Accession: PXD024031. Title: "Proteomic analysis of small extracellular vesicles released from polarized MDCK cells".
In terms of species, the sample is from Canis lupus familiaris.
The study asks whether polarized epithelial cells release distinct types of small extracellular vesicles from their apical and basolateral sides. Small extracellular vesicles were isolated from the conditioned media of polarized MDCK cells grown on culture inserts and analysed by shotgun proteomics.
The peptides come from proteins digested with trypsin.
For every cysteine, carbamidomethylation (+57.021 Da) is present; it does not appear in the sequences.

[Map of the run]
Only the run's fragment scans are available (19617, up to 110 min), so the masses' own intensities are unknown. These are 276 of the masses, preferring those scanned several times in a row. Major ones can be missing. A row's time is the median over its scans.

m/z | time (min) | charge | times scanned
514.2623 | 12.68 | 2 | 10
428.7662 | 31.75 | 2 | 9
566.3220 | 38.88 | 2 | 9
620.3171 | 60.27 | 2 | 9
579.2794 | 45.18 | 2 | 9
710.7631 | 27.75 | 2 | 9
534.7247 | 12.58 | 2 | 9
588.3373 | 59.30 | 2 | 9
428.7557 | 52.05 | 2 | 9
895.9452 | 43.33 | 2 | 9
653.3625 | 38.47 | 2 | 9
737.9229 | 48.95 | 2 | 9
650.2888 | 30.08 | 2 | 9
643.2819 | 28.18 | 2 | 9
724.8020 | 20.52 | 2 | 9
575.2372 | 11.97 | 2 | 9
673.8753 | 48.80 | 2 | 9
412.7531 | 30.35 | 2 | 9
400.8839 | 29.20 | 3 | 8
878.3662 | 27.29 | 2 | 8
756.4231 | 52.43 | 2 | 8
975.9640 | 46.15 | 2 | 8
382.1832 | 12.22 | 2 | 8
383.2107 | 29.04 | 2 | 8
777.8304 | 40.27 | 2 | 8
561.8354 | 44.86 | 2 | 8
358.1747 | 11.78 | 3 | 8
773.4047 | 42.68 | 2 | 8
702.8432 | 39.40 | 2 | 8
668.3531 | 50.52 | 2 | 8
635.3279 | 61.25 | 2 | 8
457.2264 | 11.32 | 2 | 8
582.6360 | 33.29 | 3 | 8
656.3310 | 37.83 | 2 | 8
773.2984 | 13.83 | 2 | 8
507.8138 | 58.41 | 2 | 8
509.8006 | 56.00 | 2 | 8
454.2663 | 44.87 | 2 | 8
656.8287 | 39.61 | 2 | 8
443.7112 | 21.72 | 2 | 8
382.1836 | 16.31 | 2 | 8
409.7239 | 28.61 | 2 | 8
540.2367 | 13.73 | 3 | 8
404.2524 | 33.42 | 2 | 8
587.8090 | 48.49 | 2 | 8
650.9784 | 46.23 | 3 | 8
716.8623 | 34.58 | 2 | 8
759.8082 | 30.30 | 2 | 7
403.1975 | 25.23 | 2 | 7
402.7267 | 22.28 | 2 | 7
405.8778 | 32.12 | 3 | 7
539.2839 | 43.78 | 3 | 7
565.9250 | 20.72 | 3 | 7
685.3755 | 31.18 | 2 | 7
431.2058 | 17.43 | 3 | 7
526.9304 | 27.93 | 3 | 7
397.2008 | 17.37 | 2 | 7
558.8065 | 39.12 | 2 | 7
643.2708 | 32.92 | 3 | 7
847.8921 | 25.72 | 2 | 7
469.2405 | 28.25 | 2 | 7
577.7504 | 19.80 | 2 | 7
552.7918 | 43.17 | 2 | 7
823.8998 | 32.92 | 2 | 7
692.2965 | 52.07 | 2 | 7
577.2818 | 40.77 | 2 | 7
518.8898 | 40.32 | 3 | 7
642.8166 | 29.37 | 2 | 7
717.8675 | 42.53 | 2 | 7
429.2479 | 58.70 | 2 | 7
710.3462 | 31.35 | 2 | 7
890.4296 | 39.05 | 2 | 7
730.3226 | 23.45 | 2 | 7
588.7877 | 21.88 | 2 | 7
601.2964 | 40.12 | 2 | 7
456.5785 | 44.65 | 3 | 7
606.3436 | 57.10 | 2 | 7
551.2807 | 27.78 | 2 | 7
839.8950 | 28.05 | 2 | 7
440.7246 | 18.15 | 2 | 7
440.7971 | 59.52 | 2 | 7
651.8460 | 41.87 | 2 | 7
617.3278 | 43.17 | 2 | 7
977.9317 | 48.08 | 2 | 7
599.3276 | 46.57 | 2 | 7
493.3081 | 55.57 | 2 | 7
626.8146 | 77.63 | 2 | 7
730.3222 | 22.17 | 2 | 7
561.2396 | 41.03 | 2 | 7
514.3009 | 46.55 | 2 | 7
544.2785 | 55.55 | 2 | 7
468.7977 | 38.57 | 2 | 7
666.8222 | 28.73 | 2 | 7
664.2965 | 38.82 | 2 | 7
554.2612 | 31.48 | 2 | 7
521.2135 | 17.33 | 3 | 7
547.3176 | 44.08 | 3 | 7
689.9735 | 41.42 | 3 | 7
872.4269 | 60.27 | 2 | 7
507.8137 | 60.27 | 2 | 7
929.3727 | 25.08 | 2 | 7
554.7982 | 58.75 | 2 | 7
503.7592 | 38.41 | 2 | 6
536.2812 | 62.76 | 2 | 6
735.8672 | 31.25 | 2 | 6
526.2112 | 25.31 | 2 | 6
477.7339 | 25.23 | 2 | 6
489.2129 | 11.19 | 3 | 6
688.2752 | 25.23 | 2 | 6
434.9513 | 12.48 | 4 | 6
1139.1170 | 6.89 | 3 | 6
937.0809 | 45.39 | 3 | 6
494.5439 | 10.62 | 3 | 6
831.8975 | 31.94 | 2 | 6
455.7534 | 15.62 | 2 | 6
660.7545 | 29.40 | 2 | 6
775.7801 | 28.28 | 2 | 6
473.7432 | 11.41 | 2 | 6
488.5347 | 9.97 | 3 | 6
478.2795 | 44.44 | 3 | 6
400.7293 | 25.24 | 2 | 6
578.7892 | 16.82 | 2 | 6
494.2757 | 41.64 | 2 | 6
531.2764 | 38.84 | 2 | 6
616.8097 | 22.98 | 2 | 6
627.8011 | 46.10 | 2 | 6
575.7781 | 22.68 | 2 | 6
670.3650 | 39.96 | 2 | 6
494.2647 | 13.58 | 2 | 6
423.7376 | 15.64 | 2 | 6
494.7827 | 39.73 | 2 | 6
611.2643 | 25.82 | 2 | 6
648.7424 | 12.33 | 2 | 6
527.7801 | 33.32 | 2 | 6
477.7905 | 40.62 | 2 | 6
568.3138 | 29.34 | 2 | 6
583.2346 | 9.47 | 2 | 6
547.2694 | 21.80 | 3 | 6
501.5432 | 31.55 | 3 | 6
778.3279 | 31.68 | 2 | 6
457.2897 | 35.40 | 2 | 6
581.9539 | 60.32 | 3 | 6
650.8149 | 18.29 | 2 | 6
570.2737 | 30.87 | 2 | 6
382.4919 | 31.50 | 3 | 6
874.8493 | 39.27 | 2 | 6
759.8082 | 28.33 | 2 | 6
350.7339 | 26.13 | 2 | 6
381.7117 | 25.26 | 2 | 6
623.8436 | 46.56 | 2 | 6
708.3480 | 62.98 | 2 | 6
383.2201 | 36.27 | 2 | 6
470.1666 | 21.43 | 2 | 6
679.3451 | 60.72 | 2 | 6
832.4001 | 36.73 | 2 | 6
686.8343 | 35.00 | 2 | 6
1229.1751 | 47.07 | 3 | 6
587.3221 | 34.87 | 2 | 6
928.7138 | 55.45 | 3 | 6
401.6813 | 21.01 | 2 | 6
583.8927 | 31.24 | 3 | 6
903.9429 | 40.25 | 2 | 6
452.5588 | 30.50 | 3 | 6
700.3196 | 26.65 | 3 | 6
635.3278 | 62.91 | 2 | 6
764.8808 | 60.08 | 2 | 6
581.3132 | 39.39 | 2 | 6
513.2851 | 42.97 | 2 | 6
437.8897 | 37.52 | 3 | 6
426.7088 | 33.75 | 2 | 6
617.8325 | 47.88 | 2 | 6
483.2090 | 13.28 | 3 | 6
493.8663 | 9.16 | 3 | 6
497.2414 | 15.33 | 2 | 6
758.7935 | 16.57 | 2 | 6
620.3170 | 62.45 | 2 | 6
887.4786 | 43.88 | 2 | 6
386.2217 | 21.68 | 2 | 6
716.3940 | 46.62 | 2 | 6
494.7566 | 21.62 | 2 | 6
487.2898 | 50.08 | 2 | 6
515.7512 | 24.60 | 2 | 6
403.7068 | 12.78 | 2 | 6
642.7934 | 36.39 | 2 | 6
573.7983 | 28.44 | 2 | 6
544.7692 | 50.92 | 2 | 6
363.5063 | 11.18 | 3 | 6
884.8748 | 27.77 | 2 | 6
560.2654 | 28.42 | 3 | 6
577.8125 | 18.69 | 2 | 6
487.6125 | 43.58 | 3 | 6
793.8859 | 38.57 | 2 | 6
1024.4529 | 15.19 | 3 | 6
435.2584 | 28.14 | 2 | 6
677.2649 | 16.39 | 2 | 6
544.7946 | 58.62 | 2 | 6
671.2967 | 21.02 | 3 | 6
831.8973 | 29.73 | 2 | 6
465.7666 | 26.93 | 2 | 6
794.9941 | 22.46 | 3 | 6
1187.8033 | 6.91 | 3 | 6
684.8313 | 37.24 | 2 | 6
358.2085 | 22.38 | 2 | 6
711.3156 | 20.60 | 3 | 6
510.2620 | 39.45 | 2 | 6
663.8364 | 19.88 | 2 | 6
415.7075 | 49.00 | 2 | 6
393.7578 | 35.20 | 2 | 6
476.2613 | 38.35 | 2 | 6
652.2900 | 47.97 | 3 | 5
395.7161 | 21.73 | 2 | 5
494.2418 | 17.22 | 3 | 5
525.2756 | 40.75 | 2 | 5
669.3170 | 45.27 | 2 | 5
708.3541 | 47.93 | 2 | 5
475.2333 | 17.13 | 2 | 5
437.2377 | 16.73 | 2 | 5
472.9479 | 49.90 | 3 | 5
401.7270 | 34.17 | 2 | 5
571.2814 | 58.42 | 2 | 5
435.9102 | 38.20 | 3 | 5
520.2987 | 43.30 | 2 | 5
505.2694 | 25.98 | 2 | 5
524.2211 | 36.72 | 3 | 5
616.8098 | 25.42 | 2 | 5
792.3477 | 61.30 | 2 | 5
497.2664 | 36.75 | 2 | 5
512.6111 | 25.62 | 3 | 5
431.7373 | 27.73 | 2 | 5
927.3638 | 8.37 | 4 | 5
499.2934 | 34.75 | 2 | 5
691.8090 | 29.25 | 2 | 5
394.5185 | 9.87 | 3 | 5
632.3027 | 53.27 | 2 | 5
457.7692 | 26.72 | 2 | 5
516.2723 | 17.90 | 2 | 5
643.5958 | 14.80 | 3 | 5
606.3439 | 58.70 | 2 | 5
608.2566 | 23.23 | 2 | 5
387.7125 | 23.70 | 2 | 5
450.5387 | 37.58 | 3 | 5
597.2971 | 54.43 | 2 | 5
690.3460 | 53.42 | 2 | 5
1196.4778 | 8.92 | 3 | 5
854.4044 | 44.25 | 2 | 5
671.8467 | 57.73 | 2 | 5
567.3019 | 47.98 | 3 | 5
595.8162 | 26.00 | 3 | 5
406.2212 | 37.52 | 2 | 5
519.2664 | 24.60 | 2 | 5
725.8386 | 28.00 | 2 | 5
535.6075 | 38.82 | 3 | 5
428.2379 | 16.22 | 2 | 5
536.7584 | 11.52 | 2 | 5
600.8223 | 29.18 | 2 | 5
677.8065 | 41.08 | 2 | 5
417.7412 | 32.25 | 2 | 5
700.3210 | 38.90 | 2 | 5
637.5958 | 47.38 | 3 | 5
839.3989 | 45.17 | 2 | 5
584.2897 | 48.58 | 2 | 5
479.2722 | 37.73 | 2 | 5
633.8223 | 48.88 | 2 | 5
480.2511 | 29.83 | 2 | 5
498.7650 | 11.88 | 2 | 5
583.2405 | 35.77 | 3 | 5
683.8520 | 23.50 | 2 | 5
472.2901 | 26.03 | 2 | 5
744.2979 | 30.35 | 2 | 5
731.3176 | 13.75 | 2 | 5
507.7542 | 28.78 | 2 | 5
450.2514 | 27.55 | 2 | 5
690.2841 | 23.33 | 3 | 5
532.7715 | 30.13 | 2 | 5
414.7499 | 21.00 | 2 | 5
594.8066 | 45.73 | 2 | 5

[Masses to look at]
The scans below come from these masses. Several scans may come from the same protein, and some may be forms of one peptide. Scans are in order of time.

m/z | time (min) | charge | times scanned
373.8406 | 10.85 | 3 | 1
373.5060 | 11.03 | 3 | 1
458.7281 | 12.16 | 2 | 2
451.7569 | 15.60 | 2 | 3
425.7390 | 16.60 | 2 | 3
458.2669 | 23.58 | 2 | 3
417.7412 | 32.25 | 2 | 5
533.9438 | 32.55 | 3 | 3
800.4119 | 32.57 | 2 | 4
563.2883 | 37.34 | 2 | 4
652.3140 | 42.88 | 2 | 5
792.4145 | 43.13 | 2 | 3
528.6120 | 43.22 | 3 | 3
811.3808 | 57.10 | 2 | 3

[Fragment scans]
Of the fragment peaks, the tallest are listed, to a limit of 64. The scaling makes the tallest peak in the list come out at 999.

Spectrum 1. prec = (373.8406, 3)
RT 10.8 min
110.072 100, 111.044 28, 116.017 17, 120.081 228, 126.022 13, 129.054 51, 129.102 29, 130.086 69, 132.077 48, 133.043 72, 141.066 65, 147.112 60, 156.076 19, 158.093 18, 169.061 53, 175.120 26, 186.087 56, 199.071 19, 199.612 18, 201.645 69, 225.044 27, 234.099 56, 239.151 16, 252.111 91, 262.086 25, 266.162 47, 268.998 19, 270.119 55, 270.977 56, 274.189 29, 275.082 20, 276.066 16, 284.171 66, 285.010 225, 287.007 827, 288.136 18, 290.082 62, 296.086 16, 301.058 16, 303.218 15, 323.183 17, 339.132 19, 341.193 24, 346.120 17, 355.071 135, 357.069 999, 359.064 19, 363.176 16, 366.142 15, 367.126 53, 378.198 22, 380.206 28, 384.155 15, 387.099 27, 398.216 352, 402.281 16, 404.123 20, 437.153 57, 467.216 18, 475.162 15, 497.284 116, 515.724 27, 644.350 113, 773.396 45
Interpreted peaks:
y1 +K	147.112
y2 +H	284.171
y3 +G	341.193
y4 +G	398.216
y4++	199.612
y5 +V	497.284
y6 +F	644.350
y7 +E	773.396
y8++ +C	467.216
b2 +AN	186.087
b3 +C	346.120
b4 +E	475.162
y1-H2O	129.102
y1-NH3	130.086
y2-H2O	266.162
y3-H2O	323.183
y4-H2O	380.206
y7-H2O++	378.198
y9-NH3++	515.724
b2-NH3	169.061
a2	158.093
internal GGH	252.111
internal NCE	404.123
internal CEF	437.153
imm(H)	110.072
imm(F)	120.081
imm(C(cam))	133.043
ID: ANCEFVGGHK with an M+1 precursor 99%
From: Transcobalamin-2 (TCN2, A0A8C0RQ11)

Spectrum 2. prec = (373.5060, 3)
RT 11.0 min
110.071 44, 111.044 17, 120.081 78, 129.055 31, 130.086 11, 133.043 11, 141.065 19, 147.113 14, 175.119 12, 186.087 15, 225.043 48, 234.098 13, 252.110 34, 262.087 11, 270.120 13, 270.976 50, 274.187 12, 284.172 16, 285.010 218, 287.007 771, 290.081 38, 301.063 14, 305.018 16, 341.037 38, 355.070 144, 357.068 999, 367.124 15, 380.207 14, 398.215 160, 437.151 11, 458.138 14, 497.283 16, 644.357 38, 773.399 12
Interpreted peaks:
y1 +K	147.113
y2 +H	284.172
y4 +GG	398.215
y5 +V	497.283
y6 +F	644.357
y7 +E	773.399
b2 +AN	186.087
y1-NH3	130.086
y4-H2O	380.207
b4-NH3	458.138
imm(H)	110.071
imm(F)	120.081
imm(C(cam))	133.043
ID: ANCEFVGGHK 90%
From: Transcobalamin-2 (TCN2, A0A8C0RQ11)

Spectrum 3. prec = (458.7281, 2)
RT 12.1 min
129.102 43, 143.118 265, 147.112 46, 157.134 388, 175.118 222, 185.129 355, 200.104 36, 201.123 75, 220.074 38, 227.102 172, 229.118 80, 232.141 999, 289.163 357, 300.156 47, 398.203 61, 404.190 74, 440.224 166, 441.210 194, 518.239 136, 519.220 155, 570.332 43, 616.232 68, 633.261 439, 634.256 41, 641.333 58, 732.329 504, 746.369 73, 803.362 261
Interpreted peaks:
y1 +R	175.118
y2 +N	289.163
y3 +D	404.190
y4 +D	519.220
y5 +N	633.261
y6 +V	732.329
y7 +A	803.362
b2 +LA	185.129
y5-NH3	616.232
a2	157.134
ID: LAVNDDNR 99%
From: Transcobalamin-2 (TCN2, A0A8C0RQ11)

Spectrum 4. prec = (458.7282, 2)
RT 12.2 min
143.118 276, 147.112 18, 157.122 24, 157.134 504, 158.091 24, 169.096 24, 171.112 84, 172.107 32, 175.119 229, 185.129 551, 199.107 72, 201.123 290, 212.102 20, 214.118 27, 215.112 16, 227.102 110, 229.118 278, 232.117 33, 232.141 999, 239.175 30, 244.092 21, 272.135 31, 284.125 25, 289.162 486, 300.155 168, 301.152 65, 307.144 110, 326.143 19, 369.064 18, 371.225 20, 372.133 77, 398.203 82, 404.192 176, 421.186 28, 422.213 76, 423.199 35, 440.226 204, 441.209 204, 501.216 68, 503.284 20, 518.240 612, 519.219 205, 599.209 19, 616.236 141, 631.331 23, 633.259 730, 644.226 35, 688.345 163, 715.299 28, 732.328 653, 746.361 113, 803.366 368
Same precursor as scan 3 and at about the same time. Recurring here: that scan's b2, y1, y2, y3, y4, y5, y6 and y7.
Interpreted peaks:
y1 +R	175.119
y2 +N	289.162
y3 +D	404.192
y4 +D	519.219
y5 +N	633.259
y6 +V	732.328
y7 +A	803.366
b2 +LA	185.129
y1-NH3	158.091
y2-NH3	272.135
y5-NH3	616.236
y6-NH3	715.299
a2	157.134
internal AV-CO	143.118
internal AV	171.112
internal VN	214.118
ID: LAVNDDNR 99%
From: Transcobalamin-2 (TCN2, A0A8C0RQ11)

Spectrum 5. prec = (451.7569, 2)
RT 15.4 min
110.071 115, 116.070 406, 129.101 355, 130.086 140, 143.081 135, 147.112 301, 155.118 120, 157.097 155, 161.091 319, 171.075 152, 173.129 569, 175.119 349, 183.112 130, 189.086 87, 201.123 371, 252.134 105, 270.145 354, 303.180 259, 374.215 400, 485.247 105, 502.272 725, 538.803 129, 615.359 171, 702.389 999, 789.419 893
Interpreted peaks:
y1 +R	175.119
y3 +GA	303.180
y4 +A	374.215
y5 +Q	502.272
y6 +L	615.359
y7 +S	702.389
y8 +S	789.419
b2 +LS	201.123
y5-NH3	485.247
b2-H2O	183.112
b3-H2O	270.145
a2	173.129
ID: LSSLQAGAR 99%
From: Transcobalamin-2 (TCN2, A0A8C0RQ11)

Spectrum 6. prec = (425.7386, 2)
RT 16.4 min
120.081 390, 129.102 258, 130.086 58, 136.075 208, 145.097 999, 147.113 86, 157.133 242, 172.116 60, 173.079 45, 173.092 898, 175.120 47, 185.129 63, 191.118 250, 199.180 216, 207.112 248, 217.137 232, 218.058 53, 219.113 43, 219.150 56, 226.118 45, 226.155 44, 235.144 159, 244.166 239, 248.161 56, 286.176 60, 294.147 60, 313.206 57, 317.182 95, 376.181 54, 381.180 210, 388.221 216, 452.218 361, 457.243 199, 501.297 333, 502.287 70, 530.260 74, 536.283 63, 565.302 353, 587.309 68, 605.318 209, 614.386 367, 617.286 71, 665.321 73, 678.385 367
Interpreted peaks:
y1 +K	147.113
y2 +M(+15.99)	294.147
y3 +S	381.180
y4 +A	452.218
y5 +L	565.302
y6 +L	678.385
b2 +TA	173.092
b3 +L	286.176
y1-H2O	129.102
y1-NH3	130.086
y3-CH4SO	317.182
y4-CH4SO	388.221
y6-CH4SO	614.386
a2	145.097
internal AL-CO	157.133
internal AL	185.129
ID: TALLASM(+15.99)K 99%
From: Transcobalamin-2 (TCN2, A0A8C0RQ11)

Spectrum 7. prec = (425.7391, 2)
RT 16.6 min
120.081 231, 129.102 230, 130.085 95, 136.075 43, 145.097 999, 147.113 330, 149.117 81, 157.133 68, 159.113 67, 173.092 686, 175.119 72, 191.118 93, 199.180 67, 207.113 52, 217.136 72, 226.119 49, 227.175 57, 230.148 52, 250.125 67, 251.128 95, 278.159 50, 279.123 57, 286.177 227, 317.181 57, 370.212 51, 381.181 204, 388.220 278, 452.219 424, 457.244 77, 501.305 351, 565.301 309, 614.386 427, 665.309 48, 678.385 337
Same precursor as scan 6 and at about the same time. Shared peaks include that scan's b2, b3, y1, y3, y4, y5 and y6.
Interpreted peaks:
y1 +K	147.113
y3 +SM(+15.99)	381.181
y4 +A	452.219
y5 +L	565.301
y6 +L	678.385
b2 +TA	173.092
b3 +L	286.177
y1-H2O	129.102
y1-NH3	130.085
y2-CH4SO	230.148
y3-CH4SO	317.181
y4-CH4SO	388.220
y5-CH4SO	501.305
y6-CH4SO	614.386
a2	145.097
internal LL-CO	199.180
internal LL	227.175
ID: TALLASM(+15.99)K 99%
From: Transcobalamin-2 (TCN2, A0A8C0RQ11)

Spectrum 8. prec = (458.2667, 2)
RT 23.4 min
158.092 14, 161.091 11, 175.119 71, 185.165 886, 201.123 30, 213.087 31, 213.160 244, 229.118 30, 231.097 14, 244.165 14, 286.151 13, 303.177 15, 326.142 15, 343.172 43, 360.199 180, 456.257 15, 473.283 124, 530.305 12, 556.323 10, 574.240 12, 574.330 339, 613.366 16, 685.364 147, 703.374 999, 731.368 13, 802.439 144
Interpreted peaks:
y1 +R	175.119
y2 +Q	303.177
y3 +G	360.199
y4 +L	473.283
y5 +T	574.330
y6 +E	703.374
y7 +V	802.439
b2 +LV	213.160
y1-NH3	158.092
y2-NH3	286.151
y3-NH3	343.172
y4-NH3	456.257
y6-H2O	685.364
a2	185.165
internal VE-CO	201.123
internal ET-H2O	213.087
internal VE	229.118
internal ET	231.097
ID: LVETLGQR 99%
From: Transcobalamin-2 (TCN2, A0A8C0RQ11)

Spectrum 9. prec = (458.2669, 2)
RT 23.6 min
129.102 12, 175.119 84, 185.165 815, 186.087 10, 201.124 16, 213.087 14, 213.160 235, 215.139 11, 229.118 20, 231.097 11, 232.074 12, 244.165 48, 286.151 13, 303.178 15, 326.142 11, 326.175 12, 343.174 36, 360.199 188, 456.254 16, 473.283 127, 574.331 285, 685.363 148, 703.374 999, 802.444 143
The same precursor as scan 8 and at about the same time. The peaks in common include scan 8's b2, y1, y2, y3, y4, y5, y6 and y7.
Interpreted peaks:
y1 +R	175.119
y2 +Q	303.178
y3 +G	360.199
y4 +L	473.283
y5 +T	574.331
y6 +E	703.374
y7 +V	802.444
b2 +LV	213.160
y2-NH3	286.151
y3-NH3	343.174
y4-NH3	456.254
y6-H2O	685.363
a2	185.165
internal GQ	186.087
internal VE-CO	201.124
internal ET-H2O	213.087
internal TL	215.139
internal VE	229.118
internal ET	231.097
ID: LVETLGQR 99%
From: Transcobalamin-2 (TCN2, A0A8C0RQ11)

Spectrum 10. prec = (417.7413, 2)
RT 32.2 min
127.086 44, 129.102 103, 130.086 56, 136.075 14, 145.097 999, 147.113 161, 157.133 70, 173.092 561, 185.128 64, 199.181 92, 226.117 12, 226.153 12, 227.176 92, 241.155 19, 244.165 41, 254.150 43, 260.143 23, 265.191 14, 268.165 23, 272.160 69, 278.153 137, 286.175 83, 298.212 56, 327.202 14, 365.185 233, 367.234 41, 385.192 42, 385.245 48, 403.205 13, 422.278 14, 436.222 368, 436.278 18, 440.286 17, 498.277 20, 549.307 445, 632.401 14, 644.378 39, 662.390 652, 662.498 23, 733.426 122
Compared with scan 6, the neutral mass is about 15.99 Da lighter. The peaks in common include that scan's b2, b3 and y1. Shifted by that mass: scan 6's y2 to 278.153, y3 to 365.185, y4 to 436.222, y5 to 549.307, y6 to 662.390.
Interpreted peaks:
y1 +K	147.113
y2 +M	278.153
y3 +S	365.185
y4 +A	436.222
y5 +L	549.307
y6 +L	662.390
y7 +A	733.426
b2 +TA	173.092
b3 +L	286.175
y1-H2O	129.102
y1-NH3	130.086
y2-H2O	260.143
y6-H2O	644.378
b3-H2O	268.165
a2	145.097
internal AL-CO	157.133
internal AL	185.128
internal LL-CO	199.181
internal LL	227.176
internal LAS-H2O	254.150
internal LAS	272.160
internal ALL	298.212
internal LLAS	385.245
ID: TALLASMK 99%
From: Transcobalamin-2 (TCN2, A0A8C0RQ11)

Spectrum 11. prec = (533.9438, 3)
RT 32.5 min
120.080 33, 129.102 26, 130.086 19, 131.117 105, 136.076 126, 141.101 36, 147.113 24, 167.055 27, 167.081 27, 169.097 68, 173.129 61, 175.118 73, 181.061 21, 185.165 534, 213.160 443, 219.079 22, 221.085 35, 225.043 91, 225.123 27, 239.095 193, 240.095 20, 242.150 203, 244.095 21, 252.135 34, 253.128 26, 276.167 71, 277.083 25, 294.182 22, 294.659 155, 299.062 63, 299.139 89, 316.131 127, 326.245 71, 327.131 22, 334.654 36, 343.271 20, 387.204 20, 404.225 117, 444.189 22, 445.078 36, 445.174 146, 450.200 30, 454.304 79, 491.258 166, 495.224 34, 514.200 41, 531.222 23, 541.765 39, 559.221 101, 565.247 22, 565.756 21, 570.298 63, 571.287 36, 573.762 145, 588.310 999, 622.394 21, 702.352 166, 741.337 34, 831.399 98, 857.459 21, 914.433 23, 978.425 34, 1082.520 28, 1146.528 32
Interpreted peaks:
y1 +R	175.118
y2 +T	276.167
y3 +Q	404.225
y4 +S	491.258
y5 +P	588.310
y5++	294.659
y6 +N	702.352
y7 +E	831.399
y8 +M(+15.99)	978.425
y10 +PA	1146.528
y10++	573.762
b2 +VL	213.160
b3 +L	326.245
b4 +Q	454.304
b6 +PA	622.394
y3-NH3	387.204
y5-H2O	570.298
y5-NH3	571.287
y8-CH4SO	914.433
y10-CH4SO	1082.520
y10-CH4SO++	541.765
y10-NH3++	565.247
a2	185.165
internal PA-CO	141.101
internal PA	169.097
internal AM(+15.99)	219.079
internal LQ	242.150
internal M(+15.99)E	277.083
internal PAM(+15.99)	316.131
internal QPAM(+15.99)	444.189
internal PAM(+15.99)E	445.174
internal PAM(+15.99)EN	559.221
ID: VLLQPAM(+15.99)ENPSQTR 99%
From: Transcobalamin-2 (TCN2, A0A8C0RQ11)

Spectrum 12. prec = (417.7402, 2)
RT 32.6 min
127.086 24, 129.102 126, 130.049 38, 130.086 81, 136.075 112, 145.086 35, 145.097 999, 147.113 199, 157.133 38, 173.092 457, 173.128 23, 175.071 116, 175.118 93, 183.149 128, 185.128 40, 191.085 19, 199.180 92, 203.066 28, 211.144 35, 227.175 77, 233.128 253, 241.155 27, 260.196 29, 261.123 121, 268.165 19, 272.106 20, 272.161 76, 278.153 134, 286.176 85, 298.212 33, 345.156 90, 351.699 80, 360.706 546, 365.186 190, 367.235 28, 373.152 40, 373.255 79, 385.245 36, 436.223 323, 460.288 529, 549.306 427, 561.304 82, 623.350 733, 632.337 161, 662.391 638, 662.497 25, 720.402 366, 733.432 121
Same precursor as scan 10 and at about the same time. Recurring here: scan 10's b3, y1, y2, y3, y4, y5, y6 and y7.
Interpreted peaks:
y1 +K	147.113
y2 +M	278.153
y3 +S	365.186
y4 +A	436.223
y5 +L	549.306
y6 +L	662.391
y7 +A	733.432
b2 +TA	173.092
b3 +L	286.176
y1-H2O	129.102
y1-NH3	130.086
y2-NH3	261.123
b3-H2O	268.165
a2	145.097
internal AL-CO	157.133
internal AL	185.128
internal LL-CO	199.180
internal LL	227.175
internal LAS	272.161
internal ALL	298.212
internal LLAS	385.245
ID: TALLASMK 99%
From: Transcobalamin-2 (TCN2, A0A8C0RQ11)

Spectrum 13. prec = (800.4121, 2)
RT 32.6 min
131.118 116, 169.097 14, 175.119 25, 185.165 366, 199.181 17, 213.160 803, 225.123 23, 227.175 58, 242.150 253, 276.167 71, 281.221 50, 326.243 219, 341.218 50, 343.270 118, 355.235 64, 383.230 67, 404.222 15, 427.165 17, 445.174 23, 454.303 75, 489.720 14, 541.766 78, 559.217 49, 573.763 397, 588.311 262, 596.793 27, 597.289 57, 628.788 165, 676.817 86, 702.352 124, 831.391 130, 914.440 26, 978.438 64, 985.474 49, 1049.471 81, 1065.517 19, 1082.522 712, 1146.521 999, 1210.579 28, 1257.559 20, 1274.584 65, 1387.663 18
The same neutral mass as scan 11, in a different charge state and at about the same time. Recurring here: that scan's y2, y3, y5, y6, y7, y8, y10 and y10++.
Interpreted peaks:
y1 +R	175.119
y2 +T	276.167
y3 +Q	404.222
y5 +PS	588.311
y6 +N	702.352
y7 +E	831.391
y8 +M(+15.99)	978.438
y8++	489.720
y9 +A	1049.471
y10 +P	1146.521
y10++	573.763
y11 +Q	1274.584
y12 +L	1387.663
b2 +VL	213.160
b3 +L	326.243
b4 +Q	454.303
y9-CH4SO	985.474
y10-CH4SO	1082.522
y10-CH4SO++	541.766
y11-CH4SO	1210.579
y11-NH3	1257.559
y11-H2O++	628.788
a2	185.165
internal PA	169.097
internal LL-CO	199.181
internal LL	227.175
internal LQ	242.150
internal LLQ	355.235
internal PAM(+15.99)E	445.174
internal PAM(+15.99)EN	559.217
ID: VLLQPAM(+15.99)ENPSQTR 99%
From: Transcobalamin-2 (TCN2, A0A8C0RQ11)

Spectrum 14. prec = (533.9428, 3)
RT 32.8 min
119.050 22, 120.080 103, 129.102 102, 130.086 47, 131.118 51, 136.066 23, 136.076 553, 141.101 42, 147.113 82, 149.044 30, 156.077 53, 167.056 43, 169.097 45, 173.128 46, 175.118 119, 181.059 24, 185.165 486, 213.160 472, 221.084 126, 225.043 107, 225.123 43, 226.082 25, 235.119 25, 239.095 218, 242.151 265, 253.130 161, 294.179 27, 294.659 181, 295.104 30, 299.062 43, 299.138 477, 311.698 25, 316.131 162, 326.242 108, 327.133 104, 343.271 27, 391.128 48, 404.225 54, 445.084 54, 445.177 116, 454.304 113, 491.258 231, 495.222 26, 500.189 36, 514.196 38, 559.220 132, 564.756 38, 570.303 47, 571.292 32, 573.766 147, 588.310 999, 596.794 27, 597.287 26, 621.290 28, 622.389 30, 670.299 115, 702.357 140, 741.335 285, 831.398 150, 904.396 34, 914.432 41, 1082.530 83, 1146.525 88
Same precursor as scan 11 and at about the same time. The peaks in common include scan 11's y3, y4, y5, y5++, y6, y7, y10 and y10++.
Interpreted peaks:
y1 +R	175.118
y3 +QT	404.225
y4 +S	491.258
y5 +P	588.310
y5++	294.659
y6 +N	702.357
y7 +E	831.398
y10 +PAM(+15.99)	1146.525
y10++	573.766
b2 +VL	213.160
b3 +L	326.242
b4 +Q	454.304
b6 +PA	622.389
y5-H2O	570.303
y5-NH3	571.292
y8-CH4SO	914.432
y10-CH4SO	1082.530
y10-H2O++	564.756
a2	185.165
internal PA-CO	141.101
internal PA	169.097
internal LQ	242.151
internal PAM(+15.99)	316.131
internal M(+15.99)EN	391.128
internal PAM(+15.99)E	445.177
internal PAM(+15.99)EN	559.220
ID: VLLQPAM(+15.99)ENPSQTR 99%
From: Transcobalamin-2 (TCN2, A0A8C0RQ11)

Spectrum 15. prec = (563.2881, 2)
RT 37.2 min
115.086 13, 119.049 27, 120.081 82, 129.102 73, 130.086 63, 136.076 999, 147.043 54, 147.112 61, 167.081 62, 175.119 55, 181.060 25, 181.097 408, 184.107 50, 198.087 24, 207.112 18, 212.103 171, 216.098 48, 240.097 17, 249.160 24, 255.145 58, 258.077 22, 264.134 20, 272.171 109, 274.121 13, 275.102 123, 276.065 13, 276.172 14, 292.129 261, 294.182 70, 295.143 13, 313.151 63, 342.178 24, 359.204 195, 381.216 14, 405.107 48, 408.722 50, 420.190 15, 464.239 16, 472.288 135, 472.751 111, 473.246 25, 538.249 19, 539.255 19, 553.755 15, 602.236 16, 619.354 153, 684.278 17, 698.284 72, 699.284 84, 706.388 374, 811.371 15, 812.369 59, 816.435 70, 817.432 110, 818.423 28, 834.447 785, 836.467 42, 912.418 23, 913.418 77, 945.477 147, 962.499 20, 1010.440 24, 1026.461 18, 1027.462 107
Interpreted peaks:
y1 +R	175.119
y2 +P	272.171
y3 +S	359.204
y4 +L	472.288
y5 +F	619.354
y6 +S	706.388
y7 +Q	834.447
y8 +Q	962.499
b2 +YQ	292.129
b3 +Q	420.190
y2-NH3	255.145
y3-NH3	342.178
y7-H2O	816.435
y7-H2O++	408.722
y8-NH3	945.477
y8-H2O++	472.751
y8-NH3++	473.246
b2-H2O	274.121
b2-NH3	275.102
a2	264.134
internal QS-H2O	198.087
internal QS	216.098
imm(F)	120.081
imm(Y)	136.076
ID: YQQSFLSPR 99%
From: Transcobalamin-2 (TCN2, A0A8C0RQ11)

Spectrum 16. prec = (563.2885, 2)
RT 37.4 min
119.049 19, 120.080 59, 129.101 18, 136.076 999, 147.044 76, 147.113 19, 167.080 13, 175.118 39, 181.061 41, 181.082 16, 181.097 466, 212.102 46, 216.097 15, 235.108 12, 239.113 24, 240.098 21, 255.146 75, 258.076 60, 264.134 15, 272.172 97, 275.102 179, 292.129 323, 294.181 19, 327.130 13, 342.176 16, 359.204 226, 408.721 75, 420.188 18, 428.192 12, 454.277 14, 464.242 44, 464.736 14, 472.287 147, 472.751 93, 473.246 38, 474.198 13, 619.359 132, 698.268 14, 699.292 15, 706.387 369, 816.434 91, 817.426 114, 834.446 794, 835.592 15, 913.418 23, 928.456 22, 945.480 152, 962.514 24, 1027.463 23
Same precursor as scan 15 and at about the same time. Recurring here: scan 15's y1, y2, y3, y4, y5, y6, y7 and y8.
Interpreted peaks:
y1 +R	175.118
y2 +P	272.172
y3 +S	359.204
y4 +L	472.287
y5 +F	619.359
y6 +S	706.387
y7 +Q	834.446
y8 +Q	962.514
b2 +YQ	292.129
b3 +Q	420.188
y2-NH3	255.146
y3-NH3	342.176
y4-H2O	454.277
y7-H2O	816.434
y7-NH3	817.426
y7-H2O++	408.721
y8-NH3	945.480
y8-H2O++	472.751
y8-NH3++	473.246
b2-NH3	275.102
a2	264.134
internal QS	216.097
internal SF	235.108
imm(F)	120.080
imm(Y)	136.076
ID: YQQSFLSPR 99%
From: Transcobalamin-2 (TCN2, A0A8C0RQ11)

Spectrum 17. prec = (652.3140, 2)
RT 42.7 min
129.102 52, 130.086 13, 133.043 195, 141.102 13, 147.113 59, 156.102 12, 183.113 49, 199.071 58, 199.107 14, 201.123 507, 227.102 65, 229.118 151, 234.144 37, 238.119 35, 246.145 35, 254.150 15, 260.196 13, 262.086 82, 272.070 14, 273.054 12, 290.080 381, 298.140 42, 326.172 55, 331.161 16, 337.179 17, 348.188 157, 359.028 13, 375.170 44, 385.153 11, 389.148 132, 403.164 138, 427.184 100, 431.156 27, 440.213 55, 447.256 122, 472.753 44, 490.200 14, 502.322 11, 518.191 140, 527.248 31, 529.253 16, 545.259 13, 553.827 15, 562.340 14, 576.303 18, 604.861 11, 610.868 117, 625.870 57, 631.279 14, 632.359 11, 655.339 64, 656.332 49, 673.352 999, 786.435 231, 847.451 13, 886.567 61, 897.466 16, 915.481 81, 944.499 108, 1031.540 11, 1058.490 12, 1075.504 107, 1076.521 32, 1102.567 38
Interpreted peaks:
y1 +K	147.113
y2 +S	234.144
y3 +N	348.188
y4 +V	447.256
y5 +E	576.303
y6 +P	673.352
y6++	337.179
y7 +I	786.435
y8 +E	915.481
y9 +C	1075.504
b2 +DI	229.118
b3 +C	389.148
b4 +E	518.191
b5 +I	631.279
y1-H2O	129.102
y1-NH3	130.086
y3-NH3	331.161
y6-H2O	655.339
y8-H2O	897.466
y9-NH3	1058.490
y9-H2O++	529.253
a2	201.123
a4	490.200
internal PE-CO	199.107
internal PE	227.102
internal CE-CO	262.086
internal CE-H2O	272.070
internal CE	290.080
internal PEV	326.172
internal ICE-H2O	385.153
internal ICE	403.164
internal PEVN	440.213
internal PEVNS	527.248
imm(C(cam))	133.043
ID: DICEIPEVNSK 99%
From: Transcobalamin-2 (TCN2, A0A8C0RQ11)

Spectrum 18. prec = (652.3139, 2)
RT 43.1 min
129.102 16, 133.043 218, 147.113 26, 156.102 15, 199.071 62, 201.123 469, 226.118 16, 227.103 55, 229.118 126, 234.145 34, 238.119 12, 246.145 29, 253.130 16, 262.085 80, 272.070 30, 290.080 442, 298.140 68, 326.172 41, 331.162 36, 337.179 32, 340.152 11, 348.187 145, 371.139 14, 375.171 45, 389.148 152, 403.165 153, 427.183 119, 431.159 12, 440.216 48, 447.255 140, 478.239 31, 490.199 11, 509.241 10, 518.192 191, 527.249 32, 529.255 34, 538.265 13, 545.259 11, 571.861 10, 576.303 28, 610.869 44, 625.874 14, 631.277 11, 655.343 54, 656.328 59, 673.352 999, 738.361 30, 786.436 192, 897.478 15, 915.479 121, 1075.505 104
Same precursor as scan 17 and at about the same time. The peaks in common include that scan's y3, y4, y5, y6, y6++, y7, y8 and y9.
Interpreted peaks:
y1 +K	147.113
y2 +S	234.145
y3 +N	348.187
y4 +V	447.255
y5 +E	576.303
y6 +P	673.352
y6++	337.179
y7 +I	786.436
y8 +E	915.479
y9 +C	1075.505
b2 +DI	229.118
b3 +C	389.148
b4 +E	518.192
b5 +I	631.277
y1-H2O	129.102
y3-NH3	331.162
y6-H2O	655.343
y6-NH3	656.328
y9-H2O++	529.255
b3-H2O	371.139
a2	201.123
a4	490.199
internal PE	227.103
internal CE-CO	262.085
internal CE-H2O	272.070
internal CE	290.080
internal PEV	326.172
internal ICE	403.165
internal PEVN	440.216
internal PEVNS	527.249
imm(C(cam))	133.043
ID: DICEIPEVNSK 99%
From: Transcobalamin-2 (TCN2, A0A8C0RQ11)

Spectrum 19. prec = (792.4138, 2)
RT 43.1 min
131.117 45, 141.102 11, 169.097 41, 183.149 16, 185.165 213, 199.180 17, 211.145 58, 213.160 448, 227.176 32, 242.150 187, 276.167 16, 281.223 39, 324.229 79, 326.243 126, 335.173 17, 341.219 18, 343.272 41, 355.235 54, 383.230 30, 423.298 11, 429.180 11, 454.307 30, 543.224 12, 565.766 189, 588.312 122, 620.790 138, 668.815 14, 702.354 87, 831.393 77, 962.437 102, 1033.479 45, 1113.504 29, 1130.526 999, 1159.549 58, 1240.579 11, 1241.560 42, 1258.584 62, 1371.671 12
Relative to scan 14, the neutral mass is about 15.99 Da lighter. Shared peaks include scan 14's b2, b3, b4, y5, y6 and y7. Moved by the same mass, divided by the ion's charge: that scan's y10 to 1130.526, y10++ to 565.766.
Interpreted peaks:
y2 +TR	276.167
y5 +PSQ	588.312
y6 +N	702.354
y7 +E	831.393
y8 +M	962.437
y9 +A	1033.479
y10 +P	1130.526
y10++	565.766
y11 +Q	1258.584
y12 +L	1371.671
b2 +VL	213.160
b3 +L	326.243
b4 +Q	454.307
y10-NH3	1113.504
y11-H2O	1240.579
y11-NH3	1241.560
y11-H2O++	620.790
a2	185.165
internal PA-CO	141.102
internal PA	169.097
internal LL-CO	199.180
internal LL	227.176
internal LQ	242.150
internal LLQ	355.235
internal PAME	429.180
internal PAMEN	543.224
ID: VLLQPAMENPSQTR 99%
From: Transcobalamin-2 (TCN2, A0A8C0RQ11)

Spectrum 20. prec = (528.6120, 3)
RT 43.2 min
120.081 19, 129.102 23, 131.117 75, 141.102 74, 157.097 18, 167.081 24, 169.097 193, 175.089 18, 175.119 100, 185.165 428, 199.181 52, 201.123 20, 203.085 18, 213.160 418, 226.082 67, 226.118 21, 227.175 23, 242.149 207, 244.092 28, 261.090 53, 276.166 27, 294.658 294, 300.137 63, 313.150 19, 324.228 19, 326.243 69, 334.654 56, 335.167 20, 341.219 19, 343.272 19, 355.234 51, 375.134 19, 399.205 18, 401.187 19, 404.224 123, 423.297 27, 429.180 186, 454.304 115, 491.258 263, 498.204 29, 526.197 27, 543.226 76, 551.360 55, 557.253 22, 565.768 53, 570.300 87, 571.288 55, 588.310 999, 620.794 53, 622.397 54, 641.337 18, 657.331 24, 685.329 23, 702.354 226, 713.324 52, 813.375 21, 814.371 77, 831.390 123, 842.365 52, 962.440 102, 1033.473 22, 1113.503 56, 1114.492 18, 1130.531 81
Same neutral mass as scan 19, in a different charge state and at about the same time. The peaks in common include that scan's y2, y5, y6, y7, y8, y9, y10 and y10++.
Interpreted peaks:
y1 +R	175.119
y2 +T	276.166
y3 +Q	404.224
y4 +S	491.258
y5 +P	588.310
y5++	294.658
y6 +N	702.354
y7 +E	831.390
y8 +M	962.440
y9 +A	1033.473
y10 +P	1130.531
y10++	565.768
b2 +VL	213.160
b3 +L	326.243
b4 +Q	454.304
b5 +P	551.360
b6 +A	622.397
y5-H2O	570.300
y5-NH3	571.288
y6-NH3	685.329
y7-H2O	813.375
y7-NH3	814.371
y10-NH3	1113.503
y10-NH3++	557.253
y11-H2O++	620.794
a2	185.165
internal PA-CO	141.102
internal PA	169.097
internal AM-CO	175.089
internal LL-CO	199.181
internal AM	203.085
internal EN-H2O	226.082
internal QP	226.118
internal LL	227.175
internal LQ	242.149
internal EN	244.092
internal ME	261.090
internal PAM	300.137
internal PSQ	313.150
internal LLQ	355.234
internal MEN	375.134
internal PAME	429.180
internal PAMEN	543.226
ID: VLLQPAMENPSQTR 99%
From: Transcobalamin-2 (TCN2, A0A8C0RQ11)

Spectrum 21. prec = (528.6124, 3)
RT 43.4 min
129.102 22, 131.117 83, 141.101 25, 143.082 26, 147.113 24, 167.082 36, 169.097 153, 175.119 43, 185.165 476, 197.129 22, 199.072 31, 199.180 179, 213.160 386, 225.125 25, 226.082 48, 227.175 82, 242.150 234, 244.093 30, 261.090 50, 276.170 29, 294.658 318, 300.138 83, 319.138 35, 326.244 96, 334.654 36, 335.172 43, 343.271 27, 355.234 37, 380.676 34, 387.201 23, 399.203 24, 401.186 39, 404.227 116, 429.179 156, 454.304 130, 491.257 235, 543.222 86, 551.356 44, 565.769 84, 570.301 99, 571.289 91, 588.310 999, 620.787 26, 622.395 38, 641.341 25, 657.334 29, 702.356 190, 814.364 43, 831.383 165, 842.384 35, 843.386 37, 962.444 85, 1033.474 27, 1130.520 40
Same precursor as scan 20 and at about the same time. The peaks in common include that scan's y4, y5, y5++, y6, y8, y9, y10 and y10++.
Interpreted peaks:
y1 +R	175.119
y2 +T	276.170
y3 +Q	404.227
y4 +S	491.257
y5 +P	588.310
y5++	294.658
y6 +N	702.356
y8 +ME	962.444
y9 +A	1033.474
y10 +P	1130.520
y10++	565.769
b2 +VL	213.160
b3 +L	326.244
b4 +Q	454.304
b5 +P	551.356
b6 +A	622.395
y3-NH3	387.201
y5-H2O	570.301
y5-NH3	571.289
y7-NH3	814.364
y11-H2O++	620.787
a2	185.165
internal PA-CO	141.101
internal PA	169.097
internal LL-CO	199.180
internal EN-H2O	226.082
internal LL	227.175
internal LQ	242.150
internal EN	244.093
internal ME	261.090
internal PAM	300.138
internal LLQ	355.234
internal PAME	429.179
internal PAMEN	543.222
ID: VLLQPAMENPSQTR 99%
From: Transcobalamin-2 (TCN2, A0A8C0RQ11)

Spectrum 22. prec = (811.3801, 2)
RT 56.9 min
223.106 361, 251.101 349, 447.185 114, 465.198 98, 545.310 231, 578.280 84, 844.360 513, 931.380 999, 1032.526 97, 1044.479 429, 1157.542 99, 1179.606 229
Interpreted peaks:
y7	844.360
y8 +S	931.380
y9 +I	1044.479
y10 +L	1157.542
b2 +SY	251.101
b4 +VD	465.198
b5 +L	578.280
b4-H2O	447.185
a2	223.106
ID: SYVDLISPDCEAPR 90%
From: Transcobalamin-2 (TCN2, A0A8C0RQ11)

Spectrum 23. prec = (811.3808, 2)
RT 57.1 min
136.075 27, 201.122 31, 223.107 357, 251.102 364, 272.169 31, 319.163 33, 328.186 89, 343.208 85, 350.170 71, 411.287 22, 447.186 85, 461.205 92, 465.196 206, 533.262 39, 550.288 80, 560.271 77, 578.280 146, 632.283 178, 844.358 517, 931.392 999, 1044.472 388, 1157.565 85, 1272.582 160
The same precursor as scan 22 and at about the same time. The peaks in common include scan 22's b2, b4, b5, y7, y8, y9 and y10.
Interpreted peaks:
y2 +PR	272.169
y3 +A	343.208
y5 +CE	632.283
y7 +PD	844.358
y8 +S	931.392
y9 +I	1044.472
y10 +L	1157.565
y11 +D	1272.582
b2 +SY	251.102
b3 +V	350.170
b4 +D	465.196
b5 +L	578.280
b4-H2O	447.186
b5-H2O	560.271
a2	223.107
a5	550.288
internal IS	201.122
internal VDL	328.186
imm(Y)	136.075
ID: SYVDLISPDCEAPR 99%
From: Transcobalamin-2 (TCN2, A0A8C0RQ11)

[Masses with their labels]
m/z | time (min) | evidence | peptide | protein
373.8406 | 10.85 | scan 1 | ANCEFVGGHK with an M+1 precursor | TCN2
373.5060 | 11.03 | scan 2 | ANCEFVGGHK | TCN2
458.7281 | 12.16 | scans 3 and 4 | LAVNDDNR | TCN2
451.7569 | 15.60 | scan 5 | LSSLQAGAR | TCN2
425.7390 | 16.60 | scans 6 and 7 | TALLASM(+15.99)K | TCN2
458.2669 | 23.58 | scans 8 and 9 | LVETLGQR | TCN2
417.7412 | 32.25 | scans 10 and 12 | TALLASMK | TCN2
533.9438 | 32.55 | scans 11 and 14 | VLLQPAM(+15.99)ENPSQTR | TCN2
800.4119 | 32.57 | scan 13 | VLLQPAM(+15.99)ENPSQTR | TCN2
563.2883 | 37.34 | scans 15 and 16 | YQQSFLSPR | TCN2
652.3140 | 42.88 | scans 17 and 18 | DICEIPEVNSK | TCN2
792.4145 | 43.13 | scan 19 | VLLQPAMENPSQTR | TCN2
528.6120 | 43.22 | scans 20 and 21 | VLLQPAMENPSQTR | TCN2
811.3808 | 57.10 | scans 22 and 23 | SYVDLISPDCEAPR | TCN2

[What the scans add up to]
- Scans 1, 2, 3, 4, 5, 6, 7, 8, 9, 10, 11, 12, 13, 14, 15, 16, 17, 18, 19, 20, 21, 22 and 23: 9 peptides of Transcobalamin-2 (TCN2, A0A8C0RQ11). These scans cover residues 19-37, 60-68, 80-96, 116-125, 277-284 and 305-332 of its 432 residues.